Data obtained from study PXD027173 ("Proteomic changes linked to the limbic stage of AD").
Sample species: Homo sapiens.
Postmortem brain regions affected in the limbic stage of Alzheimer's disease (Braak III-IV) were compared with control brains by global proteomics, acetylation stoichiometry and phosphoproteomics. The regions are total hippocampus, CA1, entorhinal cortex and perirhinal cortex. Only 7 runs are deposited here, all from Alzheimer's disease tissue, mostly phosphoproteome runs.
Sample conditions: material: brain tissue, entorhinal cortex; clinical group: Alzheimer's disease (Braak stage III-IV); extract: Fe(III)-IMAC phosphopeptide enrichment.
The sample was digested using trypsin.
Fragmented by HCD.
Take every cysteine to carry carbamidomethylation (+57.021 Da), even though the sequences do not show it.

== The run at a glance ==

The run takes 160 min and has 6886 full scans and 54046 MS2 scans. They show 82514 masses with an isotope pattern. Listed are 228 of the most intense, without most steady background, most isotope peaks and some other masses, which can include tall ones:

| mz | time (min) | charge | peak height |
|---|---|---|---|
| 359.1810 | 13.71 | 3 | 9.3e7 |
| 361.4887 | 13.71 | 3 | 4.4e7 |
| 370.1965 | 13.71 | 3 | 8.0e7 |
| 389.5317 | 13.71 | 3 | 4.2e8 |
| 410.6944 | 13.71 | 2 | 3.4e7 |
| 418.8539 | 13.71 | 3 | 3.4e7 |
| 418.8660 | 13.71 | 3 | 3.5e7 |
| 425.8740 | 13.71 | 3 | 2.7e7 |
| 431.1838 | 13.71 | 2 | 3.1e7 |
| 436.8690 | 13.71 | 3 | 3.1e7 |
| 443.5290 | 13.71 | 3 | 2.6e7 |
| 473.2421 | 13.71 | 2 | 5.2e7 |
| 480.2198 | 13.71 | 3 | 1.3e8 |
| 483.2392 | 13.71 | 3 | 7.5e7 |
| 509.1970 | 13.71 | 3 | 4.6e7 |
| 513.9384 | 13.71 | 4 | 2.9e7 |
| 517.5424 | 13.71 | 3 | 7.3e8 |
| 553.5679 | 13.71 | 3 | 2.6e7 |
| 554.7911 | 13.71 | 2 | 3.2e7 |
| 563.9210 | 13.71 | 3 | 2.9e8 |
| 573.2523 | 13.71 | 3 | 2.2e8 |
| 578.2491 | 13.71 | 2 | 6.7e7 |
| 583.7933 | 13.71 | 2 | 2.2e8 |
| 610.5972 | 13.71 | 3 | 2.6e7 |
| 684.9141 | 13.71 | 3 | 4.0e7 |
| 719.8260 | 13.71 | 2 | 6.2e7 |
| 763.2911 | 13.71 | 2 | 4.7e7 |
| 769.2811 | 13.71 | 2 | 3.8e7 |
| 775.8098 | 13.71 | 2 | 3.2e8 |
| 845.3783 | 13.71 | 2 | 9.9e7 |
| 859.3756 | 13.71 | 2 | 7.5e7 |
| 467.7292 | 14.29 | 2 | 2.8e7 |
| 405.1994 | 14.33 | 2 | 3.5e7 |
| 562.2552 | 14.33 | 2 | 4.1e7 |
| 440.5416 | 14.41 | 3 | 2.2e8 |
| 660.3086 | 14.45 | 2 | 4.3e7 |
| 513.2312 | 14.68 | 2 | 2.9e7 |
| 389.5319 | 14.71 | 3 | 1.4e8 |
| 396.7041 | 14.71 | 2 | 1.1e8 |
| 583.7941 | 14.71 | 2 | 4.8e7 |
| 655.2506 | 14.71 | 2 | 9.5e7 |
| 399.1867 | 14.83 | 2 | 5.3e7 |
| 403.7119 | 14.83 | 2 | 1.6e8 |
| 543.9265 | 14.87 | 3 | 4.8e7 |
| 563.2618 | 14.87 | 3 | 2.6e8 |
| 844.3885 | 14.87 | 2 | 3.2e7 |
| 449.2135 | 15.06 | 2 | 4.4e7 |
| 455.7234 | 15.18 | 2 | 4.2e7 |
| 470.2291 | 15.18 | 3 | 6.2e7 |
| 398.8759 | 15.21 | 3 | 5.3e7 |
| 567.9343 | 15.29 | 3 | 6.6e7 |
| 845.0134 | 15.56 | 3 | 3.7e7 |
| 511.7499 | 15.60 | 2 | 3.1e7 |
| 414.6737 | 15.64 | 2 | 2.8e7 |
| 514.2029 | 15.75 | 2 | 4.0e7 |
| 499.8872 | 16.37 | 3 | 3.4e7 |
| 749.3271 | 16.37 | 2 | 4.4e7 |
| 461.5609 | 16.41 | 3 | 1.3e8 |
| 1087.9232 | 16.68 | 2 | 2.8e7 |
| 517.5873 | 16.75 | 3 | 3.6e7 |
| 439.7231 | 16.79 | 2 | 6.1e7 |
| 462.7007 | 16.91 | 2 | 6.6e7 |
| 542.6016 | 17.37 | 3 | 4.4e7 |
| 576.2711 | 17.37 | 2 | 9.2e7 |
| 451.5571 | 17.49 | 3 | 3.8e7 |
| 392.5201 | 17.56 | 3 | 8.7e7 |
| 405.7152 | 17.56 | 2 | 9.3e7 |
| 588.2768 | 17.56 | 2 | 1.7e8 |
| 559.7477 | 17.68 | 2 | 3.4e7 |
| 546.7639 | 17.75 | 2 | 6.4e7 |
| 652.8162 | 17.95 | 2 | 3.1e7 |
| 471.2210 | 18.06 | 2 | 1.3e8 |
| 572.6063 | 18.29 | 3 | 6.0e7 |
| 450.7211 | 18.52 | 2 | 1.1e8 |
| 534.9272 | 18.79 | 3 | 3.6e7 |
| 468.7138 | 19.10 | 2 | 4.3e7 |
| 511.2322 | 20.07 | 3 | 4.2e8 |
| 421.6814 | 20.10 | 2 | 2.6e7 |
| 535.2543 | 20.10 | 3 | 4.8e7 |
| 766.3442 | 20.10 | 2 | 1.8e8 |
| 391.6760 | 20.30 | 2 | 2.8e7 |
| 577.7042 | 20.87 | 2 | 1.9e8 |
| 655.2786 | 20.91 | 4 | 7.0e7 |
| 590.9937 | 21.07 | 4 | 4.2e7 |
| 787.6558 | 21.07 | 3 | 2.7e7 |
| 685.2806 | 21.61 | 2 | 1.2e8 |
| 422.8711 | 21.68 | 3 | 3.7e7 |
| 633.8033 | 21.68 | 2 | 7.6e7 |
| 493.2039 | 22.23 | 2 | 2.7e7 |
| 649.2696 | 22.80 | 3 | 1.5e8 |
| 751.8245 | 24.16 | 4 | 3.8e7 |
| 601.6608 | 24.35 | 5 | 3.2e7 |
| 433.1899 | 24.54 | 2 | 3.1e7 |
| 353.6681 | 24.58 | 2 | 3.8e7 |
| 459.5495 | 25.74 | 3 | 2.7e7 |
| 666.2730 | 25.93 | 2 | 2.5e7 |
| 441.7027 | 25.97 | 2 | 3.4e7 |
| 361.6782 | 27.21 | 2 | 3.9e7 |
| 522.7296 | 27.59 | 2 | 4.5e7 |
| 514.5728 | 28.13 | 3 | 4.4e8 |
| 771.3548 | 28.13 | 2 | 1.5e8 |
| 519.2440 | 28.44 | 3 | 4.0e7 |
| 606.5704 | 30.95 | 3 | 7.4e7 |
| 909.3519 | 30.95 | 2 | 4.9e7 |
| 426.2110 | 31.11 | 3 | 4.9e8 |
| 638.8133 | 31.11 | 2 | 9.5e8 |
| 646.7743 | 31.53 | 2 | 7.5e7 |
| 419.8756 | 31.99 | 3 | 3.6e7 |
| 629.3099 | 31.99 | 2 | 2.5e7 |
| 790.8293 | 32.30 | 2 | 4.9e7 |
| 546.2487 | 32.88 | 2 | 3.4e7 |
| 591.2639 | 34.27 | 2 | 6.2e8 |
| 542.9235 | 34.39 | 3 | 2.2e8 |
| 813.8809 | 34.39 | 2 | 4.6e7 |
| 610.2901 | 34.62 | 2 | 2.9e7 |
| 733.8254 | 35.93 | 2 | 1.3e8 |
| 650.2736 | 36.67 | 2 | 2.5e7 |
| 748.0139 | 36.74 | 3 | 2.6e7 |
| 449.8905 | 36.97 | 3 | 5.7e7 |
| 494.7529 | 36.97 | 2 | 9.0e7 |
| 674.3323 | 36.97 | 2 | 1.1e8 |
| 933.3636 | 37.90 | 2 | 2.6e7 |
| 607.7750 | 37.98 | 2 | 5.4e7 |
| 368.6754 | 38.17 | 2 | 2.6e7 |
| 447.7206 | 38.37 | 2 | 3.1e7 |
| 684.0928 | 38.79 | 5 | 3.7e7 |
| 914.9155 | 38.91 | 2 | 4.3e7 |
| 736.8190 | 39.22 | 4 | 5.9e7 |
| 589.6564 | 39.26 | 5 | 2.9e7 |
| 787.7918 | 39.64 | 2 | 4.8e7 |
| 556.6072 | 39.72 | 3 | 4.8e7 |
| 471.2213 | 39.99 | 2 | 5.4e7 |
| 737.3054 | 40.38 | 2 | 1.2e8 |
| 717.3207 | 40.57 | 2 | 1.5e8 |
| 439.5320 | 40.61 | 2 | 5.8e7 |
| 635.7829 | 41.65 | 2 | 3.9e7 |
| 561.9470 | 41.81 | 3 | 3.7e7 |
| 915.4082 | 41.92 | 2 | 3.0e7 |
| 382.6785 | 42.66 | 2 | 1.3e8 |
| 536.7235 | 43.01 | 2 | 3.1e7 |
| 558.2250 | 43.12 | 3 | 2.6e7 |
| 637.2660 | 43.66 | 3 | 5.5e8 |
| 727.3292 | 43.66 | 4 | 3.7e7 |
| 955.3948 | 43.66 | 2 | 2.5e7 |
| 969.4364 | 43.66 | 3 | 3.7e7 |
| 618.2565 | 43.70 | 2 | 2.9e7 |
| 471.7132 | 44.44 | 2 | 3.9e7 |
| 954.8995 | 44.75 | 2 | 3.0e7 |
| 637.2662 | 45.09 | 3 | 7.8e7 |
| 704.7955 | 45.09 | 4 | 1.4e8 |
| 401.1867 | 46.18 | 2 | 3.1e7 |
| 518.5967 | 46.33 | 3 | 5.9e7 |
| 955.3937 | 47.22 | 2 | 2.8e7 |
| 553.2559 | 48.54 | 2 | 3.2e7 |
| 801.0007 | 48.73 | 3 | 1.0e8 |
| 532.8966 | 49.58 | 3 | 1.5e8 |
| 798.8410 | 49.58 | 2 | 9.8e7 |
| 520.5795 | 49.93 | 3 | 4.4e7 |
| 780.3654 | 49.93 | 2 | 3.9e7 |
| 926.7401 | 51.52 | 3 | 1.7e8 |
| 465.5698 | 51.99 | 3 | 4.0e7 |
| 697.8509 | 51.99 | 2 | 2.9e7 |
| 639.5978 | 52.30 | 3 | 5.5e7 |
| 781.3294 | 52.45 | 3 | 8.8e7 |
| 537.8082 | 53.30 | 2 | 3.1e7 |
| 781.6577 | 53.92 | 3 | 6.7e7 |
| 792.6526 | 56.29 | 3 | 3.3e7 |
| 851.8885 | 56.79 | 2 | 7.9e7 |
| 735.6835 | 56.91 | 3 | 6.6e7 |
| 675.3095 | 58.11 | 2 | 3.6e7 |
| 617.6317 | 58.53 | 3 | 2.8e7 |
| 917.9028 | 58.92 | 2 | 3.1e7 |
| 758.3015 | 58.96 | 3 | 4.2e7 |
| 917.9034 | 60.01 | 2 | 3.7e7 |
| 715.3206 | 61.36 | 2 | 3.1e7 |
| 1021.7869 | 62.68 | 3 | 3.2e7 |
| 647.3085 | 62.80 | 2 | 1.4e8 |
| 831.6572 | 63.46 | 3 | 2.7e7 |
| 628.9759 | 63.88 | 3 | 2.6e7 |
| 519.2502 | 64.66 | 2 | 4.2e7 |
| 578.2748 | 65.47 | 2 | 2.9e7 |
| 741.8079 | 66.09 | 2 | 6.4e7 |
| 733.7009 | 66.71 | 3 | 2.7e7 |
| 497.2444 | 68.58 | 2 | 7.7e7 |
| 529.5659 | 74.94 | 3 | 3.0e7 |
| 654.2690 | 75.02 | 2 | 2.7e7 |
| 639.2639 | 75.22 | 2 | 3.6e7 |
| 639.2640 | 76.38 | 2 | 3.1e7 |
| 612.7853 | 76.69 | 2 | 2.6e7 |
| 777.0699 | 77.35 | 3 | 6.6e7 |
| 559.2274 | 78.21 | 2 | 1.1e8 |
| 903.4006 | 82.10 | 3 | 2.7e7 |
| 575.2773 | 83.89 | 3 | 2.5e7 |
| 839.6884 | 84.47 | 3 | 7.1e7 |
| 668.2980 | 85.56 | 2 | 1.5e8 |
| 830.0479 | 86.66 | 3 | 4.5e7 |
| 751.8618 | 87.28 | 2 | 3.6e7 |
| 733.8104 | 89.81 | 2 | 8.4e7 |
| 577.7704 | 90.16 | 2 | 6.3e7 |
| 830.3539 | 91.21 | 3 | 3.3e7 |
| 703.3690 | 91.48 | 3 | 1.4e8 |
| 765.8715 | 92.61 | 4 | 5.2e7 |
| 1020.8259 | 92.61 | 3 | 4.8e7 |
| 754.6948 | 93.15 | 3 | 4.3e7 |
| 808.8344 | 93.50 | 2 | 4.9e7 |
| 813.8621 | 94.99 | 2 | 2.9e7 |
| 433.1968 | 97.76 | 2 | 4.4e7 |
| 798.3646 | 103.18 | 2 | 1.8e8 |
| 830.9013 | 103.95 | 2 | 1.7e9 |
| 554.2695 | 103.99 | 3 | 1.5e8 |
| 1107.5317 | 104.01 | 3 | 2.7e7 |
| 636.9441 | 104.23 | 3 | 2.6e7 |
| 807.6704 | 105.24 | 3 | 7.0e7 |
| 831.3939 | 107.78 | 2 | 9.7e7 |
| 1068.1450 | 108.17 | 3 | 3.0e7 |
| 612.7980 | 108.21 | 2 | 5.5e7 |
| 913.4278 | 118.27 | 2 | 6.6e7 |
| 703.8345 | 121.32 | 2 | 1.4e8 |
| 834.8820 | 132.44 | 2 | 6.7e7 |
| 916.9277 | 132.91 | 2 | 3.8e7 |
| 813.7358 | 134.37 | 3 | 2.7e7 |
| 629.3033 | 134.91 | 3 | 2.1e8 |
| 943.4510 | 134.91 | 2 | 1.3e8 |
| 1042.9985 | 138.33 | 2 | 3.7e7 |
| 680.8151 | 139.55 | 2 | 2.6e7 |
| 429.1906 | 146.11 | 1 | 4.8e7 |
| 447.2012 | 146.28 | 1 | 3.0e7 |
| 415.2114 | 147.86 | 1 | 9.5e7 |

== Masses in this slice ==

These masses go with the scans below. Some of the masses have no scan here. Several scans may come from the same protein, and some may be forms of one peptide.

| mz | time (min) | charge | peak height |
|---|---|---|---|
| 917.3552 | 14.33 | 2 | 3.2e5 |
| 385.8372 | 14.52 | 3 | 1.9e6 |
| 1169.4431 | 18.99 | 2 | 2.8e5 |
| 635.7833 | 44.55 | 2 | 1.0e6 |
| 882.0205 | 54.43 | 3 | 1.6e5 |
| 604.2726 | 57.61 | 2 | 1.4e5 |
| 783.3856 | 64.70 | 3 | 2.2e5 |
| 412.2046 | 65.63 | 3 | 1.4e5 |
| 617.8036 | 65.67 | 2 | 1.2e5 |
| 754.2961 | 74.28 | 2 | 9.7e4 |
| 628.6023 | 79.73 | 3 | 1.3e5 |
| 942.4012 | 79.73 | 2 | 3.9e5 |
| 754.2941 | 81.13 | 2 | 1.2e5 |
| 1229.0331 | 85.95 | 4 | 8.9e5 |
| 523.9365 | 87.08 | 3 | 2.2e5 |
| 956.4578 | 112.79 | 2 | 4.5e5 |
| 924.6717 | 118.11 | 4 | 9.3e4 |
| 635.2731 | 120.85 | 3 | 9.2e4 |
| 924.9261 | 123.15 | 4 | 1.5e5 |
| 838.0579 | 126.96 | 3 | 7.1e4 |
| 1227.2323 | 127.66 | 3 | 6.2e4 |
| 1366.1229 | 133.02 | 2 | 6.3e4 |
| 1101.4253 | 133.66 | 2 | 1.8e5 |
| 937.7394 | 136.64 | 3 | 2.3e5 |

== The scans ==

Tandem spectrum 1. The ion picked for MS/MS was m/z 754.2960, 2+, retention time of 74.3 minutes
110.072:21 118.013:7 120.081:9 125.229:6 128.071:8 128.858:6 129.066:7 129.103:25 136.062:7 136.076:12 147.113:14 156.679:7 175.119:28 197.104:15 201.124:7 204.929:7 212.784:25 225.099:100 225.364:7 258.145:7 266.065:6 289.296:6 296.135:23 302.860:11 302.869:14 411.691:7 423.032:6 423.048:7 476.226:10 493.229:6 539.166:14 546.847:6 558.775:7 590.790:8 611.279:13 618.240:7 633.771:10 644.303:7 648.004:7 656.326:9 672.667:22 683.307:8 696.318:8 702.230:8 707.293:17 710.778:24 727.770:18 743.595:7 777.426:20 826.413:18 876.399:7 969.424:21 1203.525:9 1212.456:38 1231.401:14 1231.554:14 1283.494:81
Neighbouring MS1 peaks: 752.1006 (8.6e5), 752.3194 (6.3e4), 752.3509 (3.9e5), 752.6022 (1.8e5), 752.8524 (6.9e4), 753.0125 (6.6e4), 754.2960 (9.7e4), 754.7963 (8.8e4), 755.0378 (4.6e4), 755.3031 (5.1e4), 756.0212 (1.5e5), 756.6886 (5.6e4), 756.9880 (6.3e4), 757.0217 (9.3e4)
Proposed sequence: SHAY[+79.9663]YVCAWDR
Probability: 99%
Other contenders: none in contention
Interpreted peaks: {"y1": 175.119, "y3": 476.226, "y5": 707.293, "y7": 969.424, "y8": 1212.456, "y9": 1283.494, "y10 2+": 710.778, "b2": 225.099, "b3": 296.135, "b4": 539.166, "b5": 702.230, "a2": 197.104, "immonium H": 110.072, "immonium Y": 136.076}

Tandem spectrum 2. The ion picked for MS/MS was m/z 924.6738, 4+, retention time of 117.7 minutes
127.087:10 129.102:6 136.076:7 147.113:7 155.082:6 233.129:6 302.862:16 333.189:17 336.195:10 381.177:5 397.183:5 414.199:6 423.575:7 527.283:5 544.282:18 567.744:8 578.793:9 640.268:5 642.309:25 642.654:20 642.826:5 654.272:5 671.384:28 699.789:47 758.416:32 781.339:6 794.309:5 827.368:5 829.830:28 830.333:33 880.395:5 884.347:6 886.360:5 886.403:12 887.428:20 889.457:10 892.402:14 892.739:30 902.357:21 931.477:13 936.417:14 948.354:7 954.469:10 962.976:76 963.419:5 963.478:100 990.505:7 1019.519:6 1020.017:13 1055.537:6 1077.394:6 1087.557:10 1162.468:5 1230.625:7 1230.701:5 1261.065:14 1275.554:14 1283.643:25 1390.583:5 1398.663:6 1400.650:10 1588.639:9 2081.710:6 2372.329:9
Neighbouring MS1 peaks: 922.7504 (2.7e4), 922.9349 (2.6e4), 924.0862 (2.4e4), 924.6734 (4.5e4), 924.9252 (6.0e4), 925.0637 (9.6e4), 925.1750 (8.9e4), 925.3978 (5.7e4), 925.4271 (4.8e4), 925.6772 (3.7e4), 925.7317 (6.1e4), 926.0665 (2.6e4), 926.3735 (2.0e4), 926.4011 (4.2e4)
Proposed sequence: MEPPS[+79.9663]PTQEGGPGQNALPSTQLDPGGALM[+15.9949]AHESGLK
Probability: 55%
Other contenders: MEPPSPT[+79.9663]QEGGPGQNALPSTQLDPGGALM[+15.9949]AHESGLK (confidence 5%); anything else (confidence 40%)
Positional isomers that this scan does not fully resolve.
Interpreted peaks (top candidate): {"y1": 147.113, "y13": 1283.643, "y14": 1398.663, "y19 2+": 962.976, "y20 2+": 1019.519, "b8": 948.354, "b9": 1077.394, "y1-H2O": 129.102, "y19-NH3 2+": 954.469, "y19 2+ 13C": 963.478, "y20 2+ 13C": 1020.017}

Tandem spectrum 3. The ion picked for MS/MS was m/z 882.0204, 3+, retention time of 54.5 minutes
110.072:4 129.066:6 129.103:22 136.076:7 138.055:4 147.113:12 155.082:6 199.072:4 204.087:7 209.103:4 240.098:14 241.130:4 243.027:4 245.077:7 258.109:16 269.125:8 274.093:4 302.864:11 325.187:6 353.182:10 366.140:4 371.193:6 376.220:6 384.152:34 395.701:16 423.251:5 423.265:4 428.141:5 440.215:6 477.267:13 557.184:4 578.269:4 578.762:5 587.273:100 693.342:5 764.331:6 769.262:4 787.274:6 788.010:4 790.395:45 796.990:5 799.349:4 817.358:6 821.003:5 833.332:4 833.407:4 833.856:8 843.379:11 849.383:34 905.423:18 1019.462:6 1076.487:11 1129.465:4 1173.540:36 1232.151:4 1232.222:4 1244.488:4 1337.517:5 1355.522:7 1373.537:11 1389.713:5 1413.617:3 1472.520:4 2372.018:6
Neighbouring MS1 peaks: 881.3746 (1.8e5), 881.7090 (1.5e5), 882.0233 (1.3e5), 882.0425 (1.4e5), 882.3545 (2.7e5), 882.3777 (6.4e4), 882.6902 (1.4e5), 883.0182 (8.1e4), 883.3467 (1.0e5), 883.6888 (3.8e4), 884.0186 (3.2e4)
Proposed sequence: EQLS[+79.9663]ETEGSGEDEPGNDPSETTQK
Probability: 85%
Other contenders: EQLSETEGS[+79.9663]GEDEPGNDPSETTQK (confidence 15%)
Positional isomers that this scan does not fully resolve.
Interpreted peaks (top candidate): {"y1": 147.113, "y3": 376.220, "y4": 477.267, "y6": 693.342, "y7": 790.395, "y7 2+": 395.701, "y8": 905.423, "y9": 1019.462, "y10": 1076.487, "y11": 1173.540, "y11 2+": 587.273, "b2": 258.109, "b3": 371.193, "y1-H2O": 129.103, "y11-H2O 2+": 578.269, "y11-NH3 2+": 578.762, "b2-H2O": 240.098, "b3-H2O": 353.182, "b4-H3PO4": 440.215, "b7-H3PO4": 799.349, "b11-H3PO4": 1129.465, "b12-H3PO4": 1244.488, "b13-H3PO4": 1373.537, "internal-PG": 155.082, "internal-ED": 245.077, "internal-PGN": 269.125, "internal-PGND": 384.152}

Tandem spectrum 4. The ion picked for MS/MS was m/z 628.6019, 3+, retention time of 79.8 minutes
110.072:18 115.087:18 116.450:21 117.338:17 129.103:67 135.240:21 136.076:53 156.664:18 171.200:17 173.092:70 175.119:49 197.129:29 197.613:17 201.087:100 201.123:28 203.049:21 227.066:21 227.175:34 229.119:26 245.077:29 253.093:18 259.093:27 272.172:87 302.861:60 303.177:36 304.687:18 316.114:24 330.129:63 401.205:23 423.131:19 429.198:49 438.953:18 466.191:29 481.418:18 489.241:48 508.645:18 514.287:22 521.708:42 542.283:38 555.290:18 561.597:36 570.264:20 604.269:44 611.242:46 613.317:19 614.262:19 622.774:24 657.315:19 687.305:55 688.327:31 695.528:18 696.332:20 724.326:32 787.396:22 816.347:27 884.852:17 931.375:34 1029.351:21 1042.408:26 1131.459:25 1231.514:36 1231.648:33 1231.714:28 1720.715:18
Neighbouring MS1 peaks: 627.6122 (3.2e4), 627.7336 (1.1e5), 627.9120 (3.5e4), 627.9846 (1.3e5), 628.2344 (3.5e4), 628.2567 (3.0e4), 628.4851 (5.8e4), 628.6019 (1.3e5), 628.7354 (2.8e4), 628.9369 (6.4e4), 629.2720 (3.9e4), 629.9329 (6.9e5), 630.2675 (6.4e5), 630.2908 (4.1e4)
Proposed sequence: AEEVILAEDET[+79.9663]DGEQR
Probability: 99%
Other contenders: none in contention
Interpreted peaks: {"y1": 175.119, "y2": 303.177, "y4": 489.241, "y5": 604.269, "y8": 1029.351, "b2": 201.087, "b3": 330.129, "b4": 429.198, "b5": 542.283, "y6-H3PO4": 687.305, "y7-H3PO4": 816.347, "y8-H3PO4": 931.375, "y8-H3PO4 2+": 466.191, "y10-H3PO4": 1131.459, "y11-H3PO4 2+": 622.774, "a2": 173.092, "a4": 401.205, "a5": 514.287, "internal-AED": 316.114}

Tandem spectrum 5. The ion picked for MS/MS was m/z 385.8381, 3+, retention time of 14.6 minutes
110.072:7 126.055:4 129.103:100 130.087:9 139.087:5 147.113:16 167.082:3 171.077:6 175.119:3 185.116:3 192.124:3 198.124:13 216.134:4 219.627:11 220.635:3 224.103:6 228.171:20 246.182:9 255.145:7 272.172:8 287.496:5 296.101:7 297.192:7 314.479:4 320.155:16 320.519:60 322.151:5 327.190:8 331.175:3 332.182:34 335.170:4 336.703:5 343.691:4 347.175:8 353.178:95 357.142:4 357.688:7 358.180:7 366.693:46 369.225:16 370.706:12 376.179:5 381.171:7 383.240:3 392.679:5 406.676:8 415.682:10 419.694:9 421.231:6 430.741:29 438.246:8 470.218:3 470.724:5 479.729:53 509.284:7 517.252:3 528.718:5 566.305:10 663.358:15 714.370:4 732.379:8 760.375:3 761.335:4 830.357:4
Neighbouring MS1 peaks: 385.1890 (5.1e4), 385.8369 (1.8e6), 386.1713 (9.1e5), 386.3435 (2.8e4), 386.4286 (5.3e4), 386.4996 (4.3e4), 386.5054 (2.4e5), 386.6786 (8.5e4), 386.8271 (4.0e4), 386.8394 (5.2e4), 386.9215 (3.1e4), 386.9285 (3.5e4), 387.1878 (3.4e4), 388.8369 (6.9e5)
Proposed sequence: VKS[+79.9663]PGS[+79.9663]GHVK
Probability: 99%
Other contenders: none in contention
Interpreted peaks: {"y1": 147.113, "y2": 246.182, "y3": 383.240, "y3 2+": 192.124, "y4 2+": 220.635, "y7": 761.335, "y7 2+": 381.171, "y9 2+": 528.718, "b2": 228.171, "y1-H2O": 129.103, "y1-NH3": 130.087, "y5-H3PO4": 509.284, "y5-H3PO4 2+": 255.145, "y6-H3PO4": 566.305, "y7-H3PO4": 663.358, "y7-H3PO4 2+": 332.182, "y8-H3PO4": 830.357, "y8-H3PO4 2+": 415.682, "y9-H3PO4 2+": 479.729, "b3-H3PO4": 297.192, "b8-H3PO4 2+": 406.676, "p-H3PO4 3+": 353.178, "internal-KS[+79.9663]": 296.101, "immonium H": 110.072}

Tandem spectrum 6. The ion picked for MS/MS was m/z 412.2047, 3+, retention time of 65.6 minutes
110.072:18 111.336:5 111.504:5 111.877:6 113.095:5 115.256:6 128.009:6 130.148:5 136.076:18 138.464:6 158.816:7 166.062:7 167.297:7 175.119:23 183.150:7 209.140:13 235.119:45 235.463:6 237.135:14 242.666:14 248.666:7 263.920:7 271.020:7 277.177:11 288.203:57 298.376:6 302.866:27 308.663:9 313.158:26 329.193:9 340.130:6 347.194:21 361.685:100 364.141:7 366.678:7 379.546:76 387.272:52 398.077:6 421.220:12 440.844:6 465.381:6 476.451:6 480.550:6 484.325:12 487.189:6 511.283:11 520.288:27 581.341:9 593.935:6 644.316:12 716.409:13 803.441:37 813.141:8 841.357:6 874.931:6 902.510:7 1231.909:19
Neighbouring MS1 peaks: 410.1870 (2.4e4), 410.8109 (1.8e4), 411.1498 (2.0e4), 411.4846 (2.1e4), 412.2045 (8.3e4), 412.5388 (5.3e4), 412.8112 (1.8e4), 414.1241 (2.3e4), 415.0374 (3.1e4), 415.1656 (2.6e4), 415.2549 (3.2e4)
Proposed sequence: PHVSYS[+79.9663]PVIR
Probability: 99%
Other contenders: none in contention
Interpreted peaks: {"y1": 175.119, "y2": 288.203, "y3": 387.272, "y4": 484.325, "y4 2+": 242.666, "b2": 235.119, "b4": 421.220, "y5-H3PO4 2+": 277.177, "y6-H3PO4": 716.409, "y7-H3PO4": 803.441, "y8-H3PO4": 902.510, "y9-H3PO4 2+": 520.288, "p-H3PO4 3+": 379.546, "internal-HV-CO": 209.140, "internal-HV": 237.135, "immonium H": 110.072, "immonium Y": 136.076}

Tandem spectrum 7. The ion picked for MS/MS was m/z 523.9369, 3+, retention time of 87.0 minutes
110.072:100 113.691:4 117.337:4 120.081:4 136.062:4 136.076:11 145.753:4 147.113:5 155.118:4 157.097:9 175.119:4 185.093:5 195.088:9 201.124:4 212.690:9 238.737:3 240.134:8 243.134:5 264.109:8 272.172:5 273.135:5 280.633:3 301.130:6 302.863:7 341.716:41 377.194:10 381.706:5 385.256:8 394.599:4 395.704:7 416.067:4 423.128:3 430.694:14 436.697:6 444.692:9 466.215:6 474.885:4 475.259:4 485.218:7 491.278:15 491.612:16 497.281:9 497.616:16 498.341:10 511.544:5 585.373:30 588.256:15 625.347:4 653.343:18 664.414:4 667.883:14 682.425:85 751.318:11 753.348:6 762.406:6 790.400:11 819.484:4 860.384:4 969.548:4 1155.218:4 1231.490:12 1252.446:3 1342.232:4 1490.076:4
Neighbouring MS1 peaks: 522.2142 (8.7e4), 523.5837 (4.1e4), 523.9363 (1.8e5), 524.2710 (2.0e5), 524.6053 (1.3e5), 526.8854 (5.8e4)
Proposed sequence: HGS[+79.9663]IIYHPSLLPR
Probability: 85%
Other contenders: HGS[+79.9663]IIYHPSILPR (confidence 15%)
I/L variants: identical fragment masses.
Interpreted peaks (top candidate): {"y1": 175.119, "y2": 272.172, "y3": 385.256, "y4": 498.341, "y5": 585.373, "y6": 682.425, "y6 2+": 341.716, "y7": 819.484, "b2": 195.088, "b5": 588.256, "b6": 751.318, "b7 2+": 444.692, "y6-H2O": 664.414, "y12-H3PO4 2+": 667.883, "b3-H3PO4": 264.109, "b4-H3PO4": 377.194, "b6-H3PO4": 653.343, "b7-H3PO4": 790.400, "b7-H3PO4 2+": 395.704, "p-H3PO4 3+": 491.278, "internal-PS-CO": 157.097, "internal-PS": 185.093, "internal-SL": 201.124, "internal-YH-CO": 273.135, "internal-YH": 301.130, "internal-YHPS": 485.218, "immonium H": 110.072, "immonium Y": 136.076, "p-H3PO4 3+ 13C": 491.612}

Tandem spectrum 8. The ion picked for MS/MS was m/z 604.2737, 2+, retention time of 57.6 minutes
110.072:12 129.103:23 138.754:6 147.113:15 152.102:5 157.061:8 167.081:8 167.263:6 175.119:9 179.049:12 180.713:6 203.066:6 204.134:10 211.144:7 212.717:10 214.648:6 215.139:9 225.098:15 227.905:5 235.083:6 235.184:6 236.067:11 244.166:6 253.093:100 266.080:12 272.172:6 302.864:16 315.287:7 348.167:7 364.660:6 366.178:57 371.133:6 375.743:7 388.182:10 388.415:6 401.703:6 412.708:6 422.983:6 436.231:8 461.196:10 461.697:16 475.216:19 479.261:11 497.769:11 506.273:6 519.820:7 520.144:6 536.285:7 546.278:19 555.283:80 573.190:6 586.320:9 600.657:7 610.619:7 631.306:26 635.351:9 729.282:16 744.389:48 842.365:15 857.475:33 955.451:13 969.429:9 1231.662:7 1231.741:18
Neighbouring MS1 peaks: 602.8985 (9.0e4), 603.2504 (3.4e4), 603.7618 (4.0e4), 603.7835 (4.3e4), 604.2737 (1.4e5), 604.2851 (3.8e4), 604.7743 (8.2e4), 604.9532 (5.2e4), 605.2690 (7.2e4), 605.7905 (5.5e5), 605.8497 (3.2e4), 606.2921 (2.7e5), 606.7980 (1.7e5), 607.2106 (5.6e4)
Proposed sequence: DHLLGVSDS[+79.9663]GK
Probability: 95%
Other contenders: none in contention
Interpreted peaks: {"y1": 147.113, "y2": 204.134, "y3": 371.133, "y5": 573.190, "y7": 729.282, "y8": 842.365, "y9": 955.451, "b2": 253.093, "b3": 366.178, "b4": 479.261, "b5": 536.285, "b6": 635.351, "y1-H2O": 129.103, "y4-H3PO4": 388.182, "y5-H3PO4": 475.216, "y7-H3PO4": 631.306, "y8-H3PO4": 744.389, "y9-H3PO4": 857.475, "y10-H3PO4 2+": 497.769, "b2-H2O": 235.083, "b3-H2O": 348.167, "a2": 225.098, "p-H3PO4 2+": 555.283, "internal-SD": 203.066, "immonium H": 110.072}

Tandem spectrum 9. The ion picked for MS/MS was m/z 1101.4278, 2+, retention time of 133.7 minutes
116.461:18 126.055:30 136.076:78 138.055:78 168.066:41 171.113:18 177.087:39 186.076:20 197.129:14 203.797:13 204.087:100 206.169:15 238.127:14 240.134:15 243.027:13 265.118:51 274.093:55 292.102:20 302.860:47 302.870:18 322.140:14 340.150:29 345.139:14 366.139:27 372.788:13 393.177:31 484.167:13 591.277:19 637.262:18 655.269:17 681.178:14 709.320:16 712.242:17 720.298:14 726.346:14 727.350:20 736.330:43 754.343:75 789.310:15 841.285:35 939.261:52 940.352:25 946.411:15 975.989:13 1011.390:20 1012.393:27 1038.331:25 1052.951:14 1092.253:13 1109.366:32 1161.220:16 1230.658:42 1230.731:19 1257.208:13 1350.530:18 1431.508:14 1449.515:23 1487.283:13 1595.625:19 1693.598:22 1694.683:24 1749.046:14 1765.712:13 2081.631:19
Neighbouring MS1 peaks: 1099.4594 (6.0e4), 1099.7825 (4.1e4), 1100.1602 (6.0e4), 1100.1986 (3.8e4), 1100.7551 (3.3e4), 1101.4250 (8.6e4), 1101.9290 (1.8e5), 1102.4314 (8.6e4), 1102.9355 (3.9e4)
Proposed sequence: YFGTDAVPDGS[+79.9663]DEEEVAYTG
Probability: 90%
Other contenders: none in contention
Interpreted peaks: {"y2": 177.087, "y3": 340.150, "y9": 1012.393, "b6": 655.269, "b7": 754.343, "y3-H2O": 322.140, "y4-H2O": 393.177, "y13-H3PO4": 1350.530, "b6-H2O": 637.262, "b7-H2O": 736.330, "a7": 726.346, "internal-GTDA": 345.139, "internal-PDGS[+79.9663]DE": 681.178, "immonium Y": 136.076}

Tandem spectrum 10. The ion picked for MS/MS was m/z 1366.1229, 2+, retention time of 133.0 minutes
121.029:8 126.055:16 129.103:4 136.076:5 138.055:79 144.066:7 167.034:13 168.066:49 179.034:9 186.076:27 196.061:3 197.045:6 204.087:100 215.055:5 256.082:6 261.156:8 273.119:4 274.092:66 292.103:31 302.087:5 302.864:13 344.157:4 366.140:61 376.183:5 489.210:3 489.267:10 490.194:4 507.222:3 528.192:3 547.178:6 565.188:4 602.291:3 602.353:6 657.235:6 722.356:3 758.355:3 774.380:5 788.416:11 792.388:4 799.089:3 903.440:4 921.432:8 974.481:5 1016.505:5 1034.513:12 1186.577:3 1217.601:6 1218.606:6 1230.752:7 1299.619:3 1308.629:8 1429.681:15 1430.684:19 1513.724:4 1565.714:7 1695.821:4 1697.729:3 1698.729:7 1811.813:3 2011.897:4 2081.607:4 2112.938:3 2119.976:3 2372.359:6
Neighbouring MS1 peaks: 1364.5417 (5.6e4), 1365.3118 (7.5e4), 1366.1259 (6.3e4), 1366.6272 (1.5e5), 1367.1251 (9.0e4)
Proposed sequence: TGNAYLTAELST[+79.9663]PDGSVADGEILDNK
Probability: 70%
Other contenders: TGNAYLTAELS[+79.9663]TPDGSVADGEILDNK (confidence 30%)
Positional isomers that this scan does not fully resolve.
Interpreted peaks (top candidate): {"y2": 261.156, "y3": 376.183, "y4": 489.267, "y5": 602.353, "y7": 788.416, "y8": 903.440, "y9": 974.481, "y12": 1217.601, "y14": 1429.681, "y16": 1697.729, "b3": 273.119, "b4": 344.157, "b5": 507.222, "b8": 792.388, "b9": 921.432, "b10": 1034.513, "y1-H2O": 129.103, "b5-H2O": 489.210, "b5-NH3": 490.194, "b6-H2O": 602.291, "b8-H2O": 774.380, "b10-H2O": 1016.505, "immonium Y": 136.076, "y12 13C": 1218.606, "y14 13C": 1430.684}

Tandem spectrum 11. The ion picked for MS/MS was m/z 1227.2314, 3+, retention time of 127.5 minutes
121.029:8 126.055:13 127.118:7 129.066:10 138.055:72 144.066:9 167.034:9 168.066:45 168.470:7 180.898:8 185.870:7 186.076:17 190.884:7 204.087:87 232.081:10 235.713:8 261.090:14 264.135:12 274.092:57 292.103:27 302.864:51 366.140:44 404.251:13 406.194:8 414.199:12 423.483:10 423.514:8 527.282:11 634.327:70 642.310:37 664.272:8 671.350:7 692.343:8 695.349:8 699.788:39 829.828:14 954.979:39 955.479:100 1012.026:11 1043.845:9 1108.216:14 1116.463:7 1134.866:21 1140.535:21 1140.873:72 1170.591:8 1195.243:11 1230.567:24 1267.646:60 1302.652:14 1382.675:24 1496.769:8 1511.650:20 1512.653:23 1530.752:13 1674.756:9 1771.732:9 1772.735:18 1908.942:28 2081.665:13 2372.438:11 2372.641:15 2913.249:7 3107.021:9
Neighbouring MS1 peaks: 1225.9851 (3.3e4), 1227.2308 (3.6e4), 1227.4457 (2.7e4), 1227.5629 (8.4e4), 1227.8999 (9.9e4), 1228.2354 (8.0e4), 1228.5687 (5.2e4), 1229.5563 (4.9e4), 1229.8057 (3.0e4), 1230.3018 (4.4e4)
Proposed sequence: MEPPS[+79.9663]PTQEGGPGQNALPSTQLDPGGALMAHESGLK
Probability: 50%
Other contenders: MEPPSPT[+79.9663]QEGGPGQNALPSTQLDPGGALMAHESGLK (confidence 10%); anything else (confidence 40%)
Positional isomers that this scan does not fully resolve.
Interpreted peaks (top candidate): {"y4": 404.251, "y12": 1170.591, "y13": 1267.646, "y13 2+": 634.327, "y14": 1382.675, "y19": 1908.942, "y19 2+": 954.979, "y34 3+": 1140.535, "b2": 261.090, "b17": 1771.732, "y34 3+ 13C": 1140.873, "b17 13C": 1772.735}

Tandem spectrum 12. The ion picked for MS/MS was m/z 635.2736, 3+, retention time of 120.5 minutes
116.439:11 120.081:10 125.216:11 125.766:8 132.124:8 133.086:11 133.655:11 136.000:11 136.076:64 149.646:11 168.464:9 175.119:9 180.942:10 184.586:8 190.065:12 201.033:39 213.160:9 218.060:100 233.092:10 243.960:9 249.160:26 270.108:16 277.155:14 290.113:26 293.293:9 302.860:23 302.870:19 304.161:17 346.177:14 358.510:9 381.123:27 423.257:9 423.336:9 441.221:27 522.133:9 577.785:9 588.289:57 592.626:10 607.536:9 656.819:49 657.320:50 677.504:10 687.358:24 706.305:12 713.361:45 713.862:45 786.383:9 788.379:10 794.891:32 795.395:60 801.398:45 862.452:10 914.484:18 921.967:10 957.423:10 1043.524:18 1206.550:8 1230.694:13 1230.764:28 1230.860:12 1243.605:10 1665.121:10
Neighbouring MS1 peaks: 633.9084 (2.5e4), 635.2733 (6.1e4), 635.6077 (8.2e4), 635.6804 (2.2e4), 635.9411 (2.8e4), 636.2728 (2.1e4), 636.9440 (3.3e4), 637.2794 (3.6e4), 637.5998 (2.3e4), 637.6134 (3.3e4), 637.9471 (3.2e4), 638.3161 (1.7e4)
Proposed sequence: GCYLS[+79.9663]AEELNVFHER
Probability: 99%
Other contenders: none in contention
Interpreted peaks: {"y1": 175.119, "y2": 304.161, "y3": 441.221, "y4": 588.289, "y5": 687.358, "y6": 801.398, "y7": 914.484, "y8": 1043.524, "y10": 1243.605, "b2": 218.060, "b3": 381.123, "y9-H2O 2+": 577.785, "y11-H3PO4 2+": 656.819, "y12-H3PO4 2+": 713.361, "y13-H3PO4 2+": 794.891, "a2": 190.065, "internal-YL-CO": 249.160, "internal-YL": 277.155, "immonium F": 120.081, "immonium Y": 136.076, "y11-H3PO4 2+ 13C": 657.320, "y12-H3PO4 2+ 13C": 713.862, "y13-H3PO4 2+ 13C": 795.395}

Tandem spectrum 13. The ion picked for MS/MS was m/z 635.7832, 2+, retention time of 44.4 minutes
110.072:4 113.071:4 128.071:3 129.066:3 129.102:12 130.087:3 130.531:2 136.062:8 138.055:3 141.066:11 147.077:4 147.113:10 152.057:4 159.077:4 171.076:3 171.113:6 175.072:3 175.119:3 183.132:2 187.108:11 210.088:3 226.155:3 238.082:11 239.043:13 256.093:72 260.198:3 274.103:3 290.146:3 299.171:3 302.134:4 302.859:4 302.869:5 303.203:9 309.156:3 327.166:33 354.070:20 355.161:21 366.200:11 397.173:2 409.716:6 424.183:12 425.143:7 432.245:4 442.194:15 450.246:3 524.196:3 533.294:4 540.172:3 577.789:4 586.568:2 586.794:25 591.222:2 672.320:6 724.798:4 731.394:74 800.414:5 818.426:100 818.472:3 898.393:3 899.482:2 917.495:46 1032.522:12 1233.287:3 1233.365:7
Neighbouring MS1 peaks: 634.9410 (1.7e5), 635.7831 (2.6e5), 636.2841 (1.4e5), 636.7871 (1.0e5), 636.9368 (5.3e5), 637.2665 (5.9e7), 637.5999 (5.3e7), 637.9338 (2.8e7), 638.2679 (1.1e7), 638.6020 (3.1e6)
Proposed sequence: S[+79.9663]ADVSPTTEGVK
Probability: 99%
Other contenders: none in contention
Interpreted peaks: {"y1": 147.113, "y3": 303.203, "y4": 432.245, "y5": 533.294, "y7": 731.394, "y7 2+": 366.200, "y8": 818.426, "y8 2+": 409.716, "y9": 917.495, "y10": 1032.522, "b2": 239.043, "b3": 354.070, "b5": 540.172, "y1-H2O": 129.102, "y1-NH3": 130.087, "y8-H2O": 800.414, "y9-H2O": 899.482, "y9-H2O 2+": 450.246, "b2-H3PO4": 141.066, "b3-H3PO4": 256.093, "b4-H3PO4": 355.161, "b5-H3PO4": 442.194, "p-H3PO4 2+": 586.794, "internal-VS": 187.108, "internal-DVS": 302.134}

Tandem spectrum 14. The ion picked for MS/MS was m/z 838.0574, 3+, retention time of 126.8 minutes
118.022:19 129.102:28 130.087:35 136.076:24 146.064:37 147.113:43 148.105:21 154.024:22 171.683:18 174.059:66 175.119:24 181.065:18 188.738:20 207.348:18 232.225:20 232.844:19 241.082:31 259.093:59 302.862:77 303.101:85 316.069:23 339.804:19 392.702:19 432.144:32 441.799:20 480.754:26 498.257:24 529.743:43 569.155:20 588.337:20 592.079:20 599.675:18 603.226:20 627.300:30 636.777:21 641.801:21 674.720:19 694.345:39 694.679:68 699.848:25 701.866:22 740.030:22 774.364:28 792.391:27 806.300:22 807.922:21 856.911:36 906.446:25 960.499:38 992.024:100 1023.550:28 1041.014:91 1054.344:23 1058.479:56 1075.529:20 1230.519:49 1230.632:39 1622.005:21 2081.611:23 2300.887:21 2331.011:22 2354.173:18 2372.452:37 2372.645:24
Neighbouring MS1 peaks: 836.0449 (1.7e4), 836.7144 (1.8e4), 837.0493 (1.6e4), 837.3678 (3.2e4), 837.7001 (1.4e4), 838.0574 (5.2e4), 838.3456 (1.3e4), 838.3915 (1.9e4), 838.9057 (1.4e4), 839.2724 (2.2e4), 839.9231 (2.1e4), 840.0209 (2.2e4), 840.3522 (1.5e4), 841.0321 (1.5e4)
Proposed sequence: [+42.0106]-MEEPTAVEGQVQLPS[+79.9663]PHQGSLR
Probability: 80%
Other contenders: [+42.0106]-MEEPTAVEGQVQLPSPHQGS[+79.9663]LR (confidence 10%)
Positional isomers that this scan does not fully resolve.
Interpreted peaks (top candidate): {"y1": 175.119, "y9": 1058.479, "y9 2+": 529.743, "y12 2+": 699.848, "y14 2+": 792.391, "y15 2+": 856.911, "y16 2+": 906.446, "y19 2+": 1041.014, "y19 3+": 694.345, "b1": 174.059, "b2": 303.101, "b3": 432.144, "y9-H3PO4": 960.499, "y9-H3PO4 2+": 480.754, "y11-NH3 2+": 641.801, "y15-H3PO4 2+": 807.922, "y19-H3PO4 2+": 992.024, "a1": 146.064, "internal-PTAVE": 498.257, "y19 3+ 13C": 694.679}

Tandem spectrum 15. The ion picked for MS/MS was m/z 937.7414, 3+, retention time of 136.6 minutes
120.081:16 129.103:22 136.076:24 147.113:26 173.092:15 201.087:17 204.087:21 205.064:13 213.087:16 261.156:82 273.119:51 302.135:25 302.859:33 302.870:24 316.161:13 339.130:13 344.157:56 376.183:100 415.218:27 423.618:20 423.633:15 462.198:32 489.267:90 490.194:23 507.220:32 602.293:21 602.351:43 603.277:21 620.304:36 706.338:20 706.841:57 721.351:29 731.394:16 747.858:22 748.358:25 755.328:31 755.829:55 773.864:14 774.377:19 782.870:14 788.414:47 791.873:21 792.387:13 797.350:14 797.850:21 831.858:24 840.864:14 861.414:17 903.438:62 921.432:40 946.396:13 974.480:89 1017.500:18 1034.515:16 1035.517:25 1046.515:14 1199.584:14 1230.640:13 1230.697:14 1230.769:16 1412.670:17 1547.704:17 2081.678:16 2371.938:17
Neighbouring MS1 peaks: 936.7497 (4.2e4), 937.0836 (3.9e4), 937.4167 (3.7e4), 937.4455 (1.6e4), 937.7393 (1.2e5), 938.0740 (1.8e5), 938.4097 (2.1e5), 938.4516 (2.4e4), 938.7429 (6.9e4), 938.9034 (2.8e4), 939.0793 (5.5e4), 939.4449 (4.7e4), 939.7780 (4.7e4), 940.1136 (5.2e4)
Proposed sequence: TGNAYLTAELST[+79.9663]PDGS[+79.9663]VADGEILDNK
Probability: 65%
Other contenders: TGNAYLTAELS[+79.9663]TPDGS[+79.9663]VADGEILDNK (confidence 30%)
Positional isomers that this scan does not fully resolve.
Interpreted peaks (top candidate): {"y1": 147.113, "y2": 261.156, "y3": 376.183, "y4": 489.267, "y5": 602.351, "y6": 731.394, "y7": 788.414, "y8": 903.438, "y9": 974.480, "y14 2+": 755.328, "b3": 273.119, "b4": 344.157, "b5": 507.220, "b6": 620.304, "b7": 721.351, "b8": 792.387, "b9": 921.432, "b10": 1034.515, "y1-H2O": 129.103, "y12-H3PO4": 1199.584, "y14-H3PO4 2+": 706.338, "b5-NH3": 490.194, "b6-H2O": 602.293, "b6-NH3": 603.277, "b8-H2O": 774.377, "a4": 316.161, "internal-TA": 173.092, "internal-AE": 201.087, "internal-PD": 213.087, "internal-TAE": 302.135, "internal-LTAE": 415.218, "immonium Y": 136.076, "y14 2+ 13C": 755.829}

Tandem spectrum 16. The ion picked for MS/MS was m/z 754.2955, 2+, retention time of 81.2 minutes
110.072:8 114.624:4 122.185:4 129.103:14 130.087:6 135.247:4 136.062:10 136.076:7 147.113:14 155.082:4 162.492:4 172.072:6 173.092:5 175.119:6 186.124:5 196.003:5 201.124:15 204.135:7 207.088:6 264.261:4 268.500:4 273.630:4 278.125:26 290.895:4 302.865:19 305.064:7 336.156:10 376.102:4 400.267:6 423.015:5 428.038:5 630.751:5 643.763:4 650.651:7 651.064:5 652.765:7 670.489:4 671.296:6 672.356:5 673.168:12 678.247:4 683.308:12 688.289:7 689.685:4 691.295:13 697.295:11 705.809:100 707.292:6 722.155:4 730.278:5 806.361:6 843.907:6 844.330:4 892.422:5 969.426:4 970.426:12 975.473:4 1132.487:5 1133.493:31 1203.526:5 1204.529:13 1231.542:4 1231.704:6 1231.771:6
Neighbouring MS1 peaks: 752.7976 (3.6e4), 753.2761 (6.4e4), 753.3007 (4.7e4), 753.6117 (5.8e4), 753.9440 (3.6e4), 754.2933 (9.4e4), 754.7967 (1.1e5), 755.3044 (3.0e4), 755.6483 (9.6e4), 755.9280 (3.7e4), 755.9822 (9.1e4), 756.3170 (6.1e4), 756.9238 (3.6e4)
The same precursor as scan 1, but 7 min later. A modification may sit on another residue here, which would move the fragments between the two sites. Shared peaks include scan 1's y1, y5 and y7.
Proposed sequence: S[+79.9663]HAYYVCAWDR
Probability: 99%
Other contenders: none in contention
Interpreted peaks: {"y1": 175.119, "y5": 707.292, "y6": 806.361, "y7": 969.426, "y8": 1132.487, "y9": 1203.526, "b2": 305.064, "b3": 376.102, "b2-H3PO4": 207.088, "b3-H3PO4": 278.125, "immonium H": 110.072, "immonium Y": 136.076}

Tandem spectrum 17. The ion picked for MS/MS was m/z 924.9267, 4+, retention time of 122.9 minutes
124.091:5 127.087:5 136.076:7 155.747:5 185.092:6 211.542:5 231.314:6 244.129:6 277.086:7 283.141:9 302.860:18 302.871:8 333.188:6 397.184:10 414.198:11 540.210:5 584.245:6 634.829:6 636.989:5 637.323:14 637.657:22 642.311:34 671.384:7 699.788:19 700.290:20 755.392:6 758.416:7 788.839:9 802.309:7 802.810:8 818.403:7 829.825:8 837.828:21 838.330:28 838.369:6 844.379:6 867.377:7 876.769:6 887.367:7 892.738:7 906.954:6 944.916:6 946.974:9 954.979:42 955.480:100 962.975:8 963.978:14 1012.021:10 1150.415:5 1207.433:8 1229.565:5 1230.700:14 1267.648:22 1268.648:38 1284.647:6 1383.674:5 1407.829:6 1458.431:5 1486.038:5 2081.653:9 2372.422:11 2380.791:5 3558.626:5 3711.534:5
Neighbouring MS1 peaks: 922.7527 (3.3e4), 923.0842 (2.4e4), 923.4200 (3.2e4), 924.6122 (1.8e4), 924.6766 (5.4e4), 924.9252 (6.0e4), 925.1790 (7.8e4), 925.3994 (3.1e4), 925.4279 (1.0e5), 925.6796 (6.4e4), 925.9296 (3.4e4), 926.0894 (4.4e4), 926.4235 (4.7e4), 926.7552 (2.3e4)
Proposed sequence: M[+15.9949]EPPS[+79.9663]PTQEGGPGQNALPSTQLDPGGALMAHESGLK with an M+1 precursor
Probability: 50%
Other contenders: anything else (confidence 50%)
Interpreted peaks: {"y13": 1267.648, "y19 2+": 954.979, "y19 3+": 636.989, "b2": 277.086, "b10": 1150.415, "b11": 1207.433, "b5-H3PO4": 540.210, "y19 3+ 13C": 637.323, "y19 3+ 13C2": 637.657, "y19 2+ 13C": 955.480, "y13 13C": 1268.648}

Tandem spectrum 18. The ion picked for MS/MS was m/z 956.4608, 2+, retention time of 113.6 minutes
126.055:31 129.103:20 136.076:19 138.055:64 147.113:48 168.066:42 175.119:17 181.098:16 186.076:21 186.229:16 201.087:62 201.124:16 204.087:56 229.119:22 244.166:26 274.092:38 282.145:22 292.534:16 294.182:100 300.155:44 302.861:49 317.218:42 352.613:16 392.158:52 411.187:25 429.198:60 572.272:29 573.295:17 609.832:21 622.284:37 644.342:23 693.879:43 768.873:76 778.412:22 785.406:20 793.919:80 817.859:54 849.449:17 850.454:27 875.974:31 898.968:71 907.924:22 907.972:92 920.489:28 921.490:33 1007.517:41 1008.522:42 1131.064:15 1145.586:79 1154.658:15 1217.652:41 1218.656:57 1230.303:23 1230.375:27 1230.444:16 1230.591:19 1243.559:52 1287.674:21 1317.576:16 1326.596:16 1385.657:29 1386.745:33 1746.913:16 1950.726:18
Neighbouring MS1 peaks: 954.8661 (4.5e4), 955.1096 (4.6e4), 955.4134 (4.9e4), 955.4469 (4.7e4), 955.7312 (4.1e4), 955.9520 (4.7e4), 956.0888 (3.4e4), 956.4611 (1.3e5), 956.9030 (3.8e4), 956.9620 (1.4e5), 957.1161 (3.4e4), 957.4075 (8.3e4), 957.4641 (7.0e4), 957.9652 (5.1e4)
Proposed sequence: EVAEVS[+79.9663]PLSAANM[+15.9949]SIAVK
Probability: 99%
Other contenders: none in contention
Interpreted peaks: {"y1": 147.113, "y3": 317.218, "y7": 778.412, "y8": 849.449, "y9": 920.489, "y10": 1007.517, "y12": 1217.652, "b2": 229.119, "b3": 300.155, "b4": 429.198, "y1-H2O": 129.103, "b3-H2O": 282.145, "b4-H2O": 411.187, "a2": 201.124, "y10 13C": 1008.522, "y12 13C": 1218.656}

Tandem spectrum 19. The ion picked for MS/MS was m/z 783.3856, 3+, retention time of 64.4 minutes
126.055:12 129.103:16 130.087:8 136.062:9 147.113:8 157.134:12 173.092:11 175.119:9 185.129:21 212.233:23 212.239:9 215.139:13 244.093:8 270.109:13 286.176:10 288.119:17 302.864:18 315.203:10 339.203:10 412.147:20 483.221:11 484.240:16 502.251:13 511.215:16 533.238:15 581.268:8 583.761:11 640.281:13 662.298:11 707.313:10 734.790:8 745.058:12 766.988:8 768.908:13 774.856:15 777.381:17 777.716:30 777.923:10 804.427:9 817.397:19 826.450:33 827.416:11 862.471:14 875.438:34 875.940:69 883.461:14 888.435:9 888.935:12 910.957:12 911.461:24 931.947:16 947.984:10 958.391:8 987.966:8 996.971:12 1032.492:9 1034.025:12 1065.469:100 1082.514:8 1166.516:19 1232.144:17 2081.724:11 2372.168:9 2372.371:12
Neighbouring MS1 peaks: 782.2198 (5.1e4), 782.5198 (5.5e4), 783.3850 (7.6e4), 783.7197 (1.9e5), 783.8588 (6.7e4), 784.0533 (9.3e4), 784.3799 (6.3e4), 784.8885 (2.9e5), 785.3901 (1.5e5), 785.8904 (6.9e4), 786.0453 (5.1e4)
Proposed sequence: LATAESAAPHGSLGHAGLPQS[+79.9663]PAK
Probability: 90%
Other contenders: none in contention
Interpreted peaks: {"y1": 147.113, "y3": 315.203, "y6": 707.313, "y16 2+": 817.397, "y18 2+": 888.435, "y19 2+": 931.947, "y22 2+": 1082.514, "b2": 185.129, "b3": 286.176, "y1-H2O": 129.103, "y1-NH3": 130.087, "y20-NH3 2+": 987.966, "b4-H2O": 339.203, "a2": 157.134, "p-H2O 3+": 777.381, "p-NH3 3+": 777.716, "y18 2+ 13C": 888.935}

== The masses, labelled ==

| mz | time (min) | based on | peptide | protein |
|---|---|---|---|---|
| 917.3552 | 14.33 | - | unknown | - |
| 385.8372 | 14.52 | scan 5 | VKS[+79.9663]PGS[+79.9663]GHVK | TRIM2 |
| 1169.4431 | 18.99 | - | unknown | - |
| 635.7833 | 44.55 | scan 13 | S[+79.9663]ADVSPTTEGVK | TRIM2 |
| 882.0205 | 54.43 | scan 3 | EQLS[+79.9663]ETEGSGEDEPGNDPSETTQK (site uncertain) | USP4 |
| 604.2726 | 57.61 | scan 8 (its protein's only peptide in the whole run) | DHLLGVSDS[+79.9663]GK | GDA (rests on one peptide) |
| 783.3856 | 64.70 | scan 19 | LATAESAAPHGSLGHAGLPQS[+79.9663]PAK | CACNA1A |
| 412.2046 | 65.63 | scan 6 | PHVSYS[+79.9663]PVIR | CACNA1A |
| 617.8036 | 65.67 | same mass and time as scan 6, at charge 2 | PHVSYS[+79.9663]PVIR | CACNA1A |
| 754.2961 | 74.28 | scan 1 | SHAY[+79.9663]YVCAWDR | MYADM |
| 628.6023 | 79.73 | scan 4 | AEEVILAEDET[+79.9663]DGEQR | CACNA1A |
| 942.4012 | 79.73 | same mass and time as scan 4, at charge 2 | AEEVILAEDET[+79.9663]DGEQR | CACNA1A |
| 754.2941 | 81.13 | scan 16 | S[+79.9663]HAYYVCAWDR | MYADM |
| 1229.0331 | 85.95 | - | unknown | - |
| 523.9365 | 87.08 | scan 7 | HGS[+79.9663]IIYHPSLLPR | ALDH1L1 (or a close relative) |
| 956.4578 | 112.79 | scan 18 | EVAEVS[+79.9663]PLSAANM[+15.9949]SIAVK | CACNA1A |
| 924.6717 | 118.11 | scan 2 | MEPPS[+79.9663]PTQEGGPGQNALPSTQLDPGGALM[+15.9949]AHESGLK (uncertain) | CACNA1A, if the peptide is right |
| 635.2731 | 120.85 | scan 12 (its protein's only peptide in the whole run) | GCYLS[+79.9663]AEELNVFHER | GDA (rests on one peptide) |
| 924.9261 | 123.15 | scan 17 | M[+15.9949]EPPS[+79.9663]PTQEGGPGQNALPSTQLDPGGALMAHESGLK with an M+1 precursor (uncertain) | CACNA1A, if the peptide is right |
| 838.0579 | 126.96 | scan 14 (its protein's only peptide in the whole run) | [+42.0106]-MEEPTAVEGQVQLPS[+79.9663]PHQGSLR (site uncertain) | TMEM169 (rests on one peptide) |
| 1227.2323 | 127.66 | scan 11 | MEPPS[+79.9663]PTQEGGPGQNALPSTQLDPGGALMAHESGLK (uncertain) | CACNA1A, if the peptide is right |
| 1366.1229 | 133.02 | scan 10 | TGNAYLTAELST[+79.9663]PDGSVADGEILDNK (site uncertain) | TRIM2 |
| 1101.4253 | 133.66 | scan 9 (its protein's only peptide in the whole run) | YFGTDAVPDGS[+79.9663]DEEEVAYTG | UCKL1 (rests on one peptide) |
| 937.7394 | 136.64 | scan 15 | TGNAYLTAELST[+79.9663]PDGS[+79.9663]VADGEILDNK (site uncertain) | TRIM2 |

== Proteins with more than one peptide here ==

- Scans 4, 6, 18 and 19: 4 peptides of Voltage-dependent P/Q-type calcium channel subunit alpha-1A (CACNA1A, O00555). These scans cover residues 399-414, 744-761, 1073-1096 and 2295-2304 of its 2506 residues. Scans 2, 11 and 17 may belong here too.
- Scans 5, 10, 13 and 15: 3 peptides of Tripartite motif-containing protein 2 (TRIM2, Q9C040). These scans cover residues 360-385, 424-435 and 438-447 of its 744 residues.
- Scans 8 and 12: 2 peptides of Guanine deaminase (GDA, Q9Y2T3). These scans cover residues 31-41 and 280-294 of its 454 residues.